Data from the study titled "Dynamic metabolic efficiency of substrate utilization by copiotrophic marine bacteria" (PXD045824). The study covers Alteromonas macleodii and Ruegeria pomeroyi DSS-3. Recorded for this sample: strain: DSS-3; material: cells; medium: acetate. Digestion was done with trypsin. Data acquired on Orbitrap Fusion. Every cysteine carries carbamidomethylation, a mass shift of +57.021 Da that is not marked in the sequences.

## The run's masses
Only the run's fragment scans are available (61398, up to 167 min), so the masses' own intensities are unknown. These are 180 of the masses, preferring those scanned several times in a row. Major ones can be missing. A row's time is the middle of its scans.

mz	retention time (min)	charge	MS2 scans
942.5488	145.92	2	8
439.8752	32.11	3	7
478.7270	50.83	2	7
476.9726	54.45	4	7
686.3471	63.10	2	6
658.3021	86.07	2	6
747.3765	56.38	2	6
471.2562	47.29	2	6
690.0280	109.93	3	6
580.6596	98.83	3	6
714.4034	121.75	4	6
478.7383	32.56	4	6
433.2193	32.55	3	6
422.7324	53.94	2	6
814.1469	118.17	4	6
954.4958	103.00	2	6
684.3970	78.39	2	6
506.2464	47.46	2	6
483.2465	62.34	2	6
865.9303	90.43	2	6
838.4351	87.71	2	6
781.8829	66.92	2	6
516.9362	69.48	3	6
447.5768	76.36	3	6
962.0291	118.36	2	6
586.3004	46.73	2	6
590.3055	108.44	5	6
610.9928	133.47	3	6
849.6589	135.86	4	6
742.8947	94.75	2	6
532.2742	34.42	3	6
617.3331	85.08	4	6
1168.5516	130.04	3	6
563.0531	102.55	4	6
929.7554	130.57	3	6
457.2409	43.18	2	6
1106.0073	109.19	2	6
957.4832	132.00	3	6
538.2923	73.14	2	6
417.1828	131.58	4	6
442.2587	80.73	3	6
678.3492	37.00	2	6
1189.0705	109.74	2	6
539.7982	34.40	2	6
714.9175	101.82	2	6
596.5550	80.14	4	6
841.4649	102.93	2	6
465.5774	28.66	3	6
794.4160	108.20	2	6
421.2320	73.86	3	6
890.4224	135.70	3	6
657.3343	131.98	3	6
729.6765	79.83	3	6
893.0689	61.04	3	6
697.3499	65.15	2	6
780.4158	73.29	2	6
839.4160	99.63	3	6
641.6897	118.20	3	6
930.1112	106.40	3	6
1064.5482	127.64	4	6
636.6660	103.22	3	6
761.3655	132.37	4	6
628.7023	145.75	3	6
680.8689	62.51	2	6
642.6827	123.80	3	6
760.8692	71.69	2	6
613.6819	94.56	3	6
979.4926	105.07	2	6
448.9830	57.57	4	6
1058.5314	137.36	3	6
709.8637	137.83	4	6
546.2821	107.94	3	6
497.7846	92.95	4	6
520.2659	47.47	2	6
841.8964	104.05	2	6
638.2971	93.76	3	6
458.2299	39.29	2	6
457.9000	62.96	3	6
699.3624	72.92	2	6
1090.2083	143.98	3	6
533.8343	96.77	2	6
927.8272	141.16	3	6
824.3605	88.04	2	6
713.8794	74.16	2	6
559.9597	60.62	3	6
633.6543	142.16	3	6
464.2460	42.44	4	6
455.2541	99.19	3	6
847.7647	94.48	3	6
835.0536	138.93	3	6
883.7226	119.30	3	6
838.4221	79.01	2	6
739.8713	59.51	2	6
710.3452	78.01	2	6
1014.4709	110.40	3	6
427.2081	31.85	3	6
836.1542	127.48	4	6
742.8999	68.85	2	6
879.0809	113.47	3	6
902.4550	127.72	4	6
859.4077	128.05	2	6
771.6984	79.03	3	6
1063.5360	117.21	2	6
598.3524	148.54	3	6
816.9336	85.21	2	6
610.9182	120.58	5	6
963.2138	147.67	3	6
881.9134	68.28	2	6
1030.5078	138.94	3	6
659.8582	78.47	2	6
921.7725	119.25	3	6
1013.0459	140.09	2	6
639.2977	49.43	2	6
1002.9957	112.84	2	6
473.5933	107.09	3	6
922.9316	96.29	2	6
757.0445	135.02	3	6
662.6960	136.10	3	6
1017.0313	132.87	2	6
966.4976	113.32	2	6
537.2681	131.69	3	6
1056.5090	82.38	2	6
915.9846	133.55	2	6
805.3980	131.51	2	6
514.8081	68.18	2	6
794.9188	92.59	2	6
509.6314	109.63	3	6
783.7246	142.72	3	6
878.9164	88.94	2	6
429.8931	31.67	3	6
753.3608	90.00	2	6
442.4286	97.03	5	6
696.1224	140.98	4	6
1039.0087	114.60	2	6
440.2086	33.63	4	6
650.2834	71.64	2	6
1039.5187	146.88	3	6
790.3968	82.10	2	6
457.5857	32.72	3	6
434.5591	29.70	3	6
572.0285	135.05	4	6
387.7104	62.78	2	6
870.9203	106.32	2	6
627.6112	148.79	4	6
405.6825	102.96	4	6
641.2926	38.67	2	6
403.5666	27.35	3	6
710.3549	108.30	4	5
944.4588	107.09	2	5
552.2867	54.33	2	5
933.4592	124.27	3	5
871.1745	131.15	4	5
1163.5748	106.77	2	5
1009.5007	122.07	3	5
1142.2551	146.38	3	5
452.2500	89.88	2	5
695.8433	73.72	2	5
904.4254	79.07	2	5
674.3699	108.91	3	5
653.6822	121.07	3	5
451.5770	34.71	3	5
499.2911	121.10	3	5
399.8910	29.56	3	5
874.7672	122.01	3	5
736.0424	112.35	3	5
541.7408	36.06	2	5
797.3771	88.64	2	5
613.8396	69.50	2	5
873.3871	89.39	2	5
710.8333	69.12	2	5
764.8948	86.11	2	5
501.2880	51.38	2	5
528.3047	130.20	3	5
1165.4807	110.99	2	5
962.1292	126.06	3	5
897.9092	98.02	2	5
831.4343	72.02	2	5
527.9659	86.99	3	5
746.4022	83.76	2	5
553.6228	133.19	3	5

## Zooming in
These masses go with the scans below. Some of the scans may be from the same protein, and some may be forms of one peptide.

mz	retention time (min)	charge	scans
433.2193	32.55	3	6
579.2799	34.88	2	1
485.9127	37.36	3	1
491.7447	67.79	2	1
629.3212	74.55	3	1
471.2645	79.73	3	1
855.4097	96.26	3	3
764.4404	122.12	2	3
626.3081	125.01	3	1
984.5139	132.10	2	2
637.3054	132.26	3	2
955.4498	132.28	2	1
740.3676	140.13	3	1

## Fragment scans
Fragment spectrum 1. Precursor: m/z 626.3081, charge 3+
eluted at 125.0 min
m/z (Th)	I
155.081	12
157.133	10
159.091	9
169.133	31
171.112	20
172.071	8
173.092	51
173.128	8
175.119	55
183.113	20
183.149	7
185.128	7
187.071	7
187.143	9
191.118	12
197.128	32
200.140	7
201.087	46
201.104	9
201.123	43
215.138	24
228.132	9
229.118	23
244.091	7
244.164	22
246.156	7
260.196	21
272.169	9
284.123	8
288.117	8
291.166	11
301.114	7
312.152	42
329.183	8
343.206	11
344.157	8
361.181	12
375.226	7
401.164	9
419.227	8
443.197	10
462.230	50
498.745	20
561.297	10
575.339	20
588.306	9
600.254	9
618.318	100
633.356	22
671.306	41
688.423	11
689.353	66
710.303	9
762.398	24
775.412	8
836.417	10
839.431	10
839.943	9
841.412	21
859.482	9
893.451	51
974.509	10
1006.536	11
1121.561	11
ID: AEPVDMLDLGFAGVTGER
Reliability: 99%
Assignments: 173.092 is a2, 175.119 is y1, 201.087 is b2, 228.132 is AGV internal, 288.117 is TGE internal, 312.152 is PVD internal, 329.183 is AGVT internal, 344.157 is y3-NH3, 361.181 is y3, 443.197 is PVDM internal, 462.230 is y4, 561.297 is y5, 618.318 is y6, 671.306 is PVDMLD internal, 689.353 is y7, 836.417 is y8, 893.451 is y9, 1006.536 is y10, 1121.561 is y11

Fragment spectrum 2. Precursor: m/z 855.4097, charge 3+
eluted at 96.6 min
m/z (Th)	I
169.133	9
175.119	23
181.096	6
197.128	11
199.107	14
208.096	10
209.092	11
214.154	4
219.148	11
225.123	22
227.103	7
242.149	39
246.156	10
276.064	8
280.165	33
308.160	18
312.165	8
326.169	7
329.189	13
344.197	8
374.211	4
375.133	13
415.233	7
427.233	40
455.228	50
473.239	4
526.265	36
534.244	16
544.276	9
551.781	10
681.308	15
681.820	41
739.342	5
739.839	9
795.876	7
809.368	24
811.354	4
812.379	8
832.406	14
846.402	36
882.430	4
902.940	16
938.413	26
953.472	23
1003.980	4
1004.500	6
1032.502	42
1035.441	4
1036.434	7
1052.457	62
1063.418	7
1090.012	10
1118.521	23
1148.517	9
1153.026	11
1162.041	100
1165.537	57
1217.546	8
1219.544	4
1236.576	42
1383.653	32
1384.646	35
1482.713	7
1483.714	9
ID: LQSGDGTTLTIDMENRPCVFPGR
Reliability: 99%
Assignments: 175.119 is y1, 214.154 is a2, 225.123 is b2-NH3, 242.149 is b2, 312.165 is y3-NH3, 329.189 is y3, 344.197 is VFP internal, 375.133 is MEN internal, 551.781 is y9(2+), 681.820 is y11(2+), 739.342 is y12(2+), 739.839 is y12(2+) iso1, 795.876 is y13(2+), 832.406 is y7, 846.402 is y14(2+), 902.940 is y15(2+), 953.472 is y16(2+), 1003.980 is y17(2+), 1032.502 is y18(2+), 1090.012 is y19(2+), 1118.521 is b20(2+), 1153.026 is y21-H2O(2+), 1162.041 is y21(2+), 1217.546 is y22-NH3(2+)
Probably mixed in: EPVFALNEQFCQAR, charge 2, m/z 854.91; its peaks: 227.103 is b2, 246.156 is y2, 326.169 is b3, 374.211 is y3, 473.239 is b4, 534.244 is y4, 544.276 is b5, 681.308 is y5, 809.368 is y6, 938.413 is y7, 1052.457 is y8, 1165.537 is y9, 1236.576 is y10, 1482.713 is y12

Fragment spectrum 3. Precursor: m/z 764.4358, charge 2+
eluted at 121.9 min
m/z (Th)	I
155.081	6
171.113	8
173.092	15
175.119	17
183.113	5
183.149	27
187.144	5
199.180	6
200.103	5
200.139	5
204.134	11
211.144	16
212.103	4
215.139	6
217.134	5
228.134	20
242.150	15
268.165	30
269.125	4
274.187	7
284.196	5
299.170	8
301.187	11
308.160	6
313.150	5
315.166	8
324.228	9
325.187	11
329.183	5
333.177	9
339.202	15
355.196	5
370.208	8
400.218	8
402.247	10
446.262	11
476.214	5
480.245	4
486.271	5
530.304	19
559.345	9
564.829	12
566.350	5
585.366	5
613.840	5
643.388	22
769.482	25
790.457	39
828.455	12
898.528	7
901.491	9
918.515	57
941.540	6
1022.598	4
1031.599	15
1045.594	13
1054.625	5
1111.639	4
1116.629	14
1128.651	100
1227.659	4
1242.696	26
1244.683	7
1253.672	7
ID: ATINPIQFIQQVR
Reliability: 99%
Assignments: 155.081 is b2-H2O, 173.092 is b2, 175.119 is y1, 183.149 is PI-CO internal, 187.144 is TI-CO internal, 200.139 is IN-CO internal, 211.144 is PI internal, 212.103 is NP internal, 215.139 is TI internal, 228.134 is IN internal, 242.150 is IQ internal, 268.165 is b3-H2O, 274.187 is y2, 325.187 is INP internal, 329.183 is TIN internal, 339.202 is PIQ internal, 370.208 is IQQ internal, 400.218 is b4, 402.247 is y3, 480.245 is b5-NH3, 486.271 is PIQF internal, 530.304 is y4, 564.829 is y9(2+), 643.388 is y5, 790.457 is y6, 901.491 is y7-NH3, 918.515 is y7, 1031.599 is y8, 1128.651 is y9, 1242.696 is y10
Probably mixed in: LGIQAFEPILIEGK, charge 2, m/z 764.44; its peaks: 171.113 is b2, 204.134 is y2, 284.196 is b3, 333.177 is y3, 446.262 is y4, 559.345 is y5, 769.482 is y7, 898.528 is y8, 1045.594 is y9, 1116.629 is y10, 1244.683 is y11

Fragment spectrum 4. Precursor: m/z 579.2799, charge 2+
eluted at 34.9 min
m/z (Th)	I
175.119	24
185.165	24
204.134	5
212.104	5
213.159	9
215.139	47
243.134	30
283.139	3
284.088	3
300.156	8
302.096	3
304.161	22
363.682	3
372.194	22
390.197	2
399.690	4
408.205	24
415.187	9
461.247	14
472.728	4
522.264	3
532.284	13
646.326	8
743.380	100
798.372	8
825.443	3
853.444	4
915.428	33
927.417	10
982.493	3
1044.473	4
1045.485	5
ID: LEGDPNAGGATR
Reliability: 99%
Assignments: 175.119 is y1, 212.104 is PN internal, 215.139 is a2, 243.134 is b2, 283.139 is PNA internal, 300.156 is b3, 363.682 is y8-NH3(2+), 372.194 is y8(2+), 415.187 is b4, 461.247 is y5, 532.284 is y6, 646.326 is y7, 743.380 is y8, 915.428 is y10, 1044.473 is y11, 1045.485 is y11 iso1

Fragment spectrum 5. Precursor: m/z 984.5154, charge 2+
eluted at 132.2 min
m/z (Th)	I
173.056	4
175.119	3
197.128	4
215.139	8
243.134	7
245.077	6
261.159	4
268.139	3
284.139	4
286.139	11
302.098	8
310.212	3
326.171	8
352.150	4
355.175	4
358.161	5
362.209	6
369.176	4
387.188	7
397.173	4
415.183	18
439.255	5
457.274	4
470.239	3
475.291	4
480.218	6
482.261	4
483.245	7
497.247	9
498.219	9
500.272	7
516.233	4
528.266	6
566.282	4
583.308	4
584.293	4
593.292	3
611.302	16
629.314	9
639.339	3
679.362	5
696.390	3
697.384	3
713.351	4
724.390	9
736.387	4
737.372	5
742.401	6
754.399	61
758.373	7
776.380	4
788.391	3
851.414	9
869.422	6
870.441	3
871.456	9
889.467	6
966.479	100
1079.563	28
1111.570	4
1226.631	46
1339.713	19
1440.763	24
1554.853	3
ID: LGDELTLFIPDQRPWAP
Reliability: 99%
Assignments: 173.056 is GD internal, 197.128 is LT-H2O internal, 215.139 is LT internal, 243.134 is EL internal, 245.077 is DE internal, 261.159 is LF internal, 284.139 is PW internal, 286.139 is b3, 302.098 is GDE internal, 326.171 is IPD internal, 355.175 is y3-H2O, 358.161 is DEL internal, 362.209 is TLF internal, 387.188 is a4, 397.173 is b4-H2O, 415.183 is b4, 470.239 is y4, 475.291 is LTLF internal, 497.247 is PDQR internal, 500.272 is a5, 528.266 is b5, 611.302 is b6-H2O, 629.314 is b6, 724.390 is b7-H2O, 737.372 is y6-NH3, 742.401 is b7, 754.399 is y6, 851.414 is y7-H2O, 869.422 is y7, 871.456 is b8-H2O, 889.467 is b8, 966.479 is y8, 1079.563 is y9, 1226.631 is y10, 1339.713 is y11, 1440.763 is y12

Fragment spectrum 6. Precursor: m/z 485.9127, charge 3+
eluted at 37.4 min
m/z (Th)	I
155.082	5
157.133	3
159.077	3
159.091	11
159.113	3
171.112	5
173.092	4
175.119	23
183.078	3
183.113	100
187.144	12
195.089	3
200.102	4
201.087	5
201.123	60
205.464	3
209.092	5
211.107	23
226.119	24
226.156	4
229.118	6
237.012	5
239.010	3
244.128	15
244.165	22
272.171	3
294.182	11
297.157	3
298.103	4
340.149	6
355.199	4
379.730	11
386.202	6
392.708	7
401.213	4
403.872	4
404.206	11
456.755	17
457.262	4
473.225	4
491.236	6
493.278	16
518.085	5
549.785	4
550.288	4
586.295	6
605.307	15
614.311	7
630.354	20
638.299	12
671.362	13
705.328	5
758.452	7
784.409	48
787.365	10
ID: EVEADKPGHGAAFK
Reliability: 99%
Assignments: 155.082 is PG internal, 173.092 is EA-CO internal, 183.078 is EA-H2O internal, 183.113 is y3(2+), 195.089 is GH internal, 200.102 is GAA internal, 201.087 is EA internal, 201.123 is a2, 211.107 is b2-H2O, 226.156 is KP internal, 229.118 is b2, 244.128 is DK internal, 294.182 is y2, 340.149 is b3-H2O, 392.708 is y8(2+), 456.755 is y9(2+), 473.225 is b9-H2O(2+), 491.236 is PGHGAA internal, 493.278 is y5, 549.785 is y11(2+), 550.288 is y11(2+) iso1, 605.307 is y12-H2O(2+), 614.311 is y12(2+), 784.409 is y8

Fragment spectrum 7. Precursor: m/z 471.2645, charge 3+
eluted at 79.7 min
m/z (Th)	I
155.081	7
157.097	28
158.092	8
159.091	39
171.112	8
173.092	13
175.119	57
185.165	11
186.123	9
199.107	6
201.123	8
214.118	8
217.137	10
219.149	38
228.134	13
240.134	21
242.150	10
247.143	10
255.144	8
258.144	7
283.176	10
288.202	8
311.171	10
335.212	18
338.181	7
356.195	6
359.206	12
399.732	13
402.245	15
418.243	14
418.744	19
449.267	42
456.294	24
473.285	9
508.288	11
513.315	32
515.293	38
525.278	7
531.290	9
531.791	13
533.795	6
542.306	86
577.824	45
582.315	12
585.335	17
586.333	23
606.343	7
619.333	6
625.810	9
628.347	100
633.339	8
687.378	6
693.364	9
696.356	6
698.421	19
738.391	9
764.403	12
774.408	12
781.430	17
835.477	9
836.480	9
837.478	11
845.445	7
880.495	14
ID: GVTAWVERPGALR
Reliability: 99%
Assignments: 155.081 is PG internal, 157.097 is b2, 158.092 is y1-NH3, 159.091 is W immonium, 173.092 is TA internal, 175.119 is y1, 201.123 is VT internal, 240.134 is b3-H2O, 242.150 is GAL internal, 258.144 is b3, 288.202 is y2, 311.171 is b4-H2O, 335.212 is y6(2+), 399.732 is y7(2+), 449.267 is y8(2+), 513.315 is y5, 533.795 is y9-NH3(2+), 542.306 is y9(2+), 577.824 is y10(2+), 619.333 is b12(2+), 628.347 is y11(2+), 781.430 is y7-NH3, 880.495 is y8-NH3
Probably mixed in: FVTPEHLEPLAR, charge 3, m/z 470.26; its peaks: 247.143 is b2, 456.294 is y4, 585.335 is y5, 698.421 is y6, 835.477 is y7

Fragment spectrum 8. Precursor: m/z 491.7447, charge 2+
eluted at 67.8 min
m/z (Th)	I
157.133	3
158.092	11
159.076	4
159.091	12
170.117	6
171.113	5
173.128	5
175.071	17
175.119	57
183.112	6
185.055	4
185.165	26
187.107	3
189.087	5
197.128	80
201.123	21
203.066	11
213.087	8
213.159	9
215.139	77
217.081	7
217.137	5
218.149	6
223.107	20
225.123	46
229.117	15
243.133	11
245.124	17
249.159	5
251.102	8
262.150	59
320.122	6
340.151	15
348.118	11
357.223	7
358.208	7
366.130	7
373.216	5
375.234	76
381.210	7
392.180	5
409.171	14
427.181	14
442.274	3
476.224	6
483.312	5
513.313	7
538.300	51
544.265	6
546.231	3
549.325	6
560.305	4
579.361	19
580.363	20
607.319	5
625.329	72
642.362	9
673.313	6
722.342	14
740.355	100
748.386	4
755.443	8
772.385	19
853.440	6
ID: ELDSYLSR
Reliability: 99%
Assignments: 158.092 is y1-NH3, 173.128 is LS-CO internal, 175.071 is DS-CO internal, 175.119 is y1, 183.112 is LS-H2O internal, 185.055 is DS-H2O internal, 201.123 is LS internal, 203.066 is DS internal, 215.139 is a2, 223.107 is SY-CO internal, 225.123 is b2-H2O, 229.117 is LD internal, 243.133 is b2, 245.124 is y2-NH3, 251.102 is SY internal, 262.150 is y2, 340.151 is b3-H2O, 348.118 is DSY-H2O internal, 357.223 is y3-H2O, 358.208 is y3-NH3, 366.130 is DSY internal, 375.234 is y3, 427.181 is b4-H2O, 538.300 is y4, 607.319 is y5-H2O, 625.329 is y5, 722.342 is y6-H2O, 740.355 is y6, 853.440 is y7

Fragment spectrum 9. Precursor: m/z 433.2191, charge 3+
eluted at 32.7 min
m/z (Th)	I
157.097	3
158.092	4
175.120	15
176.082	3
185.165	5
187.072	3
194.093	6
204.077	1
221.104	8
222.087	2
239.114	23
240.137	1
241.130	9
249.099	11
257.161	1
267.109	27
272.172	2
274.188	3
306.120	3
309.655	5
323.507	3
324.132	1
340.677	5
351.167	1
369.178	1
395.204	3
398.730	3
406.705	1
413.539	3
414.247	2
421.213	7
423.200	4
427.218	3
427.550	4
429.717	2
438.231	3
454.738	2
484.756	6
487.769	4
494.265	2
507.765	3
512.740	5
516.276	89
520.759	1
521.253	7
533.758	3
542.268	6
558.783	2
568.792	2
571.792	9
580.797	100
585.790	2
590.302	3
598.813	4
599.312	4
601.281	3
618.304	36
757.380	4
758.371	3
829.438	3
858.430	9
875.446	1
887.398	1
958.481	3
ID: HEGVTRPSCVR
Reliability: 99%
Assignments: 157.097 is GV internal, 158.092 is y1-NH3, 175.120 is y1, 187.072 is EG internal, 239.114 is a2, 249.099 is b2-H2O, 257.161 is y2-NH3, 267.109 is b2, 274.188 is y2, 306.120 is b3-H2O, 309.655 is y5(2+), 324.132 is b3, 340.677 is b6(2+), 395.204 is a4, 414.247 is GVTR internal, 423.200 is b4, 427.218 is prec-H2O(3+), 427.550 is prec-NH3(3+), 429.717 is y7-NH3(2+), 438.231 is y7(2+), 487.769 is y8(2+), 507.765 is y9-NH3(2+), 512.740 is b9(2+), 516.276 is y9(2+), 521.253 is y4, 571.792 is y10-H2O(2+), 580.797 is y10(2+), 601.281 is y5-NH3, 618.304 is y5, 757.380 is y6-NH3, 858.430 is y7-NH3, 875.446 is y7

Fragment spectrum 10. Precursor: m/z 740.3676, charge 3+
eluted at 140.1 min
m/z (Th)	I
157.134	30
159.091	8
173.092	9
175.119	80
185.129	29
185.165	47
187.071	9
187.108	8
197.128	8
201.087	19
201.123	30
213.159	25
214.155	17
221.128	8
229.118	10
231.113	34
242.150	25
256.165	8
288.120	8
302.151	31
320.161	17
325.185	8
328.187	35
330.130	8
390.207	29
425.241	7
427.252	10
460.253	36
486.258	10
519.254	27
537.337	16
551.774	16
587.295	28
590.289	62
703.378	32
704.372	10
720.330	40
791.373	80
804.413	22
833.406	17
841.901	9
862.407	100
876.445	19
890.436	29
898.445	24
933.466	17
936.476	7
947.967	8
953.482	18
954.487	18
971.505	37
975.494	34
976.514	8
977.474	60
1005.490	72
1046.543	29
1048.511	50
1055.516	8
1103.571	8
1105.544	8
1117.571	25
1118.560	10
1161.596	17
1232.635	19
ID: QLTVLSAEEMAAIAAEMGLDR
Reliability: 90%
Assignments: 175.119 is y1, 214.155 is a2, 242.150 is b2, 256.165 is AAI internal, 288.120 is SAE internal, 302.151 is MGL internal, 325.185 is b3-H2O, 330.130 is AEE internal, 425.241 is b4-NH3, 460.253 is y4, 537.337 is b5-H2O, 720.330 is y6, 791.373 is y7, 862.407 is y8, 954.487 is b9-NH3, 971.505 is b9, 975.494 is y9, 1117.571 is y11

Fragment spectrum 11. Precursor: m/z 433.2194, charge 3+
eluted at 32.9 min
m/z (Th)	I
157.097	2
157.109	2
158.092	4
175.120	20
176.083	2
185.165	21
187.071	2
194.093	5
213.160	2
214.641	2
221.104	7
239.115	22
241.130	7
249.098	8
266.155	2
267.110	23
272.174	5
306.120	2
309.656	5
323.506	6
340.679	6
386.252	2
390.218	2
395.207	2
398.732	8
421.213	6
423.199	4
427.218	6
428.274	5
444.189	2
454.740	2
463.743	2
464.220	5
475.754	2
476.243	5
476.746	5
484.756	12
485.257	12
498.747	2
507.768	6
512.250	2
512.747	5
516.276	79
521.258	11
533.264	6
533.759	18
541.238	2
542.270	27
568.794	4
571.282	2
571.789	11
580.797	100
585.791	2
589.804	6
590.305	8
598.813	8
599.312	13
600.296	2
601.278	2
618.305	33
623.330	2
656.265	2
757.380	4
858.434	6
Same precursor as scan 9 and at about the same time. Recurring here: that scan's b2, b4, b6(2+), y1, y5, y5(2+), y9(2+) and y10(2+).
ID: HEGVTRPSCVR
Reliability: 99%
Assignments: 157.097 is GV internal, 157.109 is y1-H2O, 158.092 is y1-NH3, 175.120 is y1, 187.071 is EG internal, 239.115 is a2, 249.098 is b2-H2O, 267.110 is b2, 306.120 is b3-H2O, 309.656 is y5(2+), 340.679 is b6(2+), 395.207 is a4, 423.199 is b4, 427.218 is prec-H2O(3+), 444.189 is PSCV internal, 507.768 is y9-NH3(2+), 516.276 is y9(2+), 571.789 is y10-H2O(2+), 580.797 is y10(2+), 600.296 is y5-H2O, 601.278 is y5-NH3, 618.305 is y5, 757.380 is y6-NH3, 858.434 is y7-NH3

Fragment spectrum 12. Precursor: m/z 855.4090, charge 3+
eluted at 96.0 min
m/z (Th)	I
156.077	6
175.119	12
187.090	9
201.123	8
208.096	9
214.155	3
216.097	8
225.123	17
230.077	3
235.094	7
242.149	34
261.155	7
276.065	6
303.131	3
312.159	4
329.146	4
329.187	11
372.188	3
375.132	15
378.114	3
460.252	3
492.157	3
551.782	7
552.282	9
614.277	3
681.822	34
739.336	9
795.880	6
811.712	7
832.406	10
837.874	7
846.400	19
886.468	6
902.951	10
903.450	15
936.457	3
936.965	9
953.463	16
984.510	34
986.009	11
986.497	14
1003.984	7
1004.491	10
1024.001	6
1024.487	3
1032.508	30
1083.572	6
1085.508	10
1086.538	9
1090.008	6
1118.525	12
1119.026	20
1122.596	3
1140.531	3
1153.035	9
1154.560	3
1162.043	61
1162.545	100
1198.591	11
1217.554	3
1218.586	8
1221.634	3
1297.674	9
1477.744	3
Same precursor as scan 2. Shared peaks include that scan's y13(2+), y14(2+), y15(2+), y16(2+), y17(2+), y18(2+), y19(2+) and y21(2+).
ID: LQSGDGTTLTIDMENRPCVFPGR
Reliability: 99%
Assignments: 175.119 is y1, 214.155 is a2, 216.097 is QS internal, 225.123 is b2-NH3, 230.077 is GDG internal, 242.149 is b2, 312.159 is b3-NH3, 329.187 is b3, 375.132 is MEN internal, 551.782 is y9(2+), 552.282 is y9(2+) iso1, 681.822 is y11(2+), 739.336 is y12(2+), 795.880 is y13(2+), 832.406 is y7, 837.874 is y14-NH3(2+), 846.400 is y14(2+), 902.951 is y15(2+), 903.450 is y15(2+) iso1, 953.463 is y16(2+), 1003.984 is y17(2+), 1004.491 is y17(2+) iso1, 1024.001 is y18-NH3(2+), 1032.508 is y18(2+), 1090.008 is y19(2+), 1118.525 is b20(2+), 1119.026 is b20(2+) iso1, 1153.035 is y21-H2O(2+), 1162.043 is y21(2+), 1162.545 is y21(2+) iso1, 1217.554 is y22-NH3(2+)

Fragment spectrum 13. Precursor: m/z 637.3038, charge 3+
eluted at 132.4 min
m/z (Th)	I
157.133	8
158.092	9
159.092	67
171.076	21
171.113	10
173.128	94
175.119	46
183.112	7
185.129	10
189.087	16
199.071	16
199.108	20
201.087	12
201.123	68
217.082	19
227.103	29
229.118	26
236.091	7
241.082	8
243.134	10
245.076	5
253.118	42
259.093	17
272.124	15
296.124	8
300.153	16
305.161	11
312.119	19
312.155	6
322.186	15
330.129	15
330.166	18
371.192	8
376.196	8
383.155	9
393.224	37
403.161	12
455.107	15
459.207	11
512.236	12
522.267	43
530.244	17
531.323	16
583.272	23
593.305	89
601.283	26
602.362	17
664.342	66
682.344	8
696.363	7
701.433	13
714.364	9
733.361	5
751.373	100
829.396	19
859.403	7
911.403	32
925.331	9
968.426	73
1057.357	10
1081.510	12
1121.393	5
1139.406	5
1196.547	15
ID: SLEEAALDLGCSAAEAFR
Reliability: 99%
Assignments: 157.133 is AL-CO internal, 158.092 is y1-NH3, 171.113 is LG internal, 173.128 is a2, 175.119 is y1, 183.112 is b2-H2O, 185.129 is AL internal, 201.087 is EA internal, 201.123 is b2, 229.118 is LD internal, 241.082 is EE-H2O internal, 243.134 is LE internal, 259.093 is EE internal, 272.124 is EAA internal, 300.153 is ALD internal, 305.161 is y2-NH3, 312.119 is EEA-H2O internal, 312.155 is b3-H2O, 322.186 is y2, 330.129 is EEA internal, 330.166 is b3, 371.192 is AALD internal, 393.224 is y3, 459.207 is b4, 512.236 is b5-H2O, 522.267 is y4, 530.244 is b5, 583.272 is b6-H2O, 593.305 is y5, 601.283 is b6, 664.342 is y6, 696.363 is b7-H2O, 714.364 is b7, 733.361 is y7-H2O, 751.373 is y7, 829.396 is b8, 911.403 is y8, 968.426 is y9, 1081.510 is y10, 1196.547 is y11

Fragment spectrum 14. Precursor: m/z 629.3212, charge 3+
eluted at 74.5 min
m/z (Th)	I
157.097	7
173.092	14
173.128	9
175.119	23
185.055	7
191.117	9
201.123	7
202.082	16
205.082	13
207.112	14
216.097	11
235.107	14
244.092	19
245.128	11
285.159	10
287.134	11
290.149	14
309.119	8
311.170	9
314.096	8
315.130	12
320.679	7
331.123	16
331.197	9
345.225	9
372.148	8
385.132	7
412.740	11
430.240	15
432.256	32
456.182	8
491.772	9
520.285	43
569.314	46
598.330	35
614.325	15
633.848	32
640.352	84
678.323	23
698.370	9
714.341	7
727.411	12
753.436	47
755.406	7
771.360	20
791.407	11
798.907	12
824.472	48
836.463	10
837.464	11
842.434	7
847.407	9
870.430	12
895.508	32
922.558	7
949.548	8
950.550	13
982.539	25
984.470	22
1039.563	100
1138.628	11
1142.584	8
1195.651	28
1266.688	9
ID: AAFSNEAGVGSAAIAHSAVR
Reliability: 99%
Assignments: 157.097 is GV internal, 175.119 is y1, 202.082 is SN internal, 207.112 is FS-CO internal, 216.097 is GSA internal, 235.107 is FS internal, 244.092 is NE internal, 285.159 is y5(2+), 287.134 is GSAA internal, 290.149 is b3, 315.130 is NEA internal, 320.679 is y6(2+), 331.123 is SNE internal, 345.225 is y3, 372.148 is NEAG internal, 412.740 is y8(2+), 432.256 is y4, 491.772 is y10(2+), 520.285 is y11(2+), 569.314 is y5, 598.330 is y13(2+), 633.848 is y14(2+), 640.352 is y6, 698.370 is y15(2+), 753.436 is y7, 798.907 is y17(2+), 824.472 is y8, 895.508 is y9, 982.539 is y10, 1039.563 is y11, 1138.628 is y12, 1195.651 is y13, 1266.688 is y14

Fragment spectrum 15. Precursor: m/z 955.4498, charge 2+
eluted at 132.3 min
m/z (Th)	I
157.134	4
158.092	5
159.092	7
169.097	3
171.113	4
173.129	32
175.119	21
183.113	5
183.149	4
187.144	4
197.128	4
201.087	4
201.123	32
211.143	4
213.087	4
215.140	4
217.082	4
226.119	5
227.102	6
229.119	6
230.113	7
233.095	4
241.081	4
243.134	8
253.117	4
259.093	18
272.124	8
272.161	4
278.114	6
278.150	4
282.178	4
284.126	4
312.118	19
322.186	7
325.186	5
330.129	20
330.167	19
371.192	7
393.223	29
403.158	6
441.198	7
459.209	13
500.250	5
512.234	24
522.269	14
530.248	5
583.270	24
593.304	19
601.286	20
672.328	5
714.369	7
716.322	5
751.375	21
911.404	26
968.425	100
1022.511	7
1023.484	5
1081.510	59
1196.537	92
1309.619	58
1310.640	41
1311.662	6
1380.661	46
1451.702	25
The same neutral mass as scan 13, at another charge and at about the same time. The peaks in common include scan 13's y3, y4, y5, y7, y8, y9, y10 and y11.
ID: SLEEAALDLGCSAAEAFR
Reliability: 99%
Assignments: 158.092 is y1-NH3, 171.113 is LG internal, 173.129 is a2, 175.119 is y1, 183.113 is b2-H2O, 201.087 is EA internal, 201.123 is b2, 215.140 is LE-CO internal, 229.119 is LD internal, 230.113 is SAA internal, 241.081 is EE-H2O internal, 243.134 is LE internal, 259.093 is EE internal, 272.124 is EAA internal, 312.118 is EEA-H2O internal, 322.186 is y2, 330.129 is EEA internal, 330.167 is b3, 371.192 is AALD internal, 393.223 is y3, 441.198 is b4-H2O, 459.209 is b4, 512.234 is b5-H2O, 522.269 is y4, 530.248 is b5, 583.270 is b6-H2O, 593.304 is y5, 601.286 is b6, 714.369 is b7, 751.375 is y7, 911.404 is y8, 968.425 is y9, 1081.510 is y10, 1196.537 is y11, 1309.619 is y12, 1380.661 is y13, 1451.702 is y14

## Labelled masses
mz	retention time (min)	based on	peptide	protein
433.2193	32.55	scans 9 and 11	HEGVTRPSCVR	MOSC domain protein (Q5LNU9)
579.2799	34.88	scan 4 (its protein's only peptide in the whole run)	LEGDPNAGGATR	Uncharacterized protein (Q5LNQ9) (rests on one peptide)
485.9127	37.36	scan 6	EVEADKPGHGAAFK	MOSC domain protein (Q5LNU9)
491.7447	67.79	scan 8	ELDSYLSR	Sodium:alanine symporter family protein (Q5LQW3)
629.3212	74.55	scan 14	AAFSNEAGVGSAAIAHSAVR	Sodium:alanine symporter family protein (Q5LQW3)
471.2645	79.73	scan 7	GVTAWVERPGALR	MOSC domain protein (Q5LNU9)
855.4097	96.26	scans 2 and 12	LQSGDGTTLTIDMENRPCVFPGR	MOSC domain protein (Q5LNU9)
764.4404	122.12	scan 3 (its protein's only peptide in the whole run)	ATINPIQFIQQVR	secE (rests on one peptide)
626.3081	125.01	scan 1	AEPVDMLDLGFAGVTGER	MOSC domain protein (Q5LNU9)
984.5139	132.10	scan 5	LGDELTLFIPDQRPWAP	MOSC domain protein (Q5LNU9)
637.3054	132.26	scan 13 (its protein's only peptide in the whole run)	SLEEAALDLGCSAAEAFR	potI (rests on one peptide)
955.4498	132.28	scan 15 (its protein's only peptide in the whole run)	SLEEAALDLGCSAAEAFR	potI (rests on one peptide)
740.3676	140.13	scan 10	QLTVLSAEEMAAIAAEMGLDR	MOSC domain protein (Q5LNU9)

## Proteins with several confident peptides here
- Scans 1, 2, 5, 6, 7, 9, 10, 11 and 12: 7 peptides of MOSC domain protein (SPO3104, Q5LNU9). These scans cover residues 28-56, 72-92, 119-155 and 163-192 of its 192 residues.
- Scans 8 and 14: 2 peptides of Sodium:alanine symporter family protein (SPO2370, Q5LQW3). These scans cover residues 326-345 and 511-518 of its 528 residues.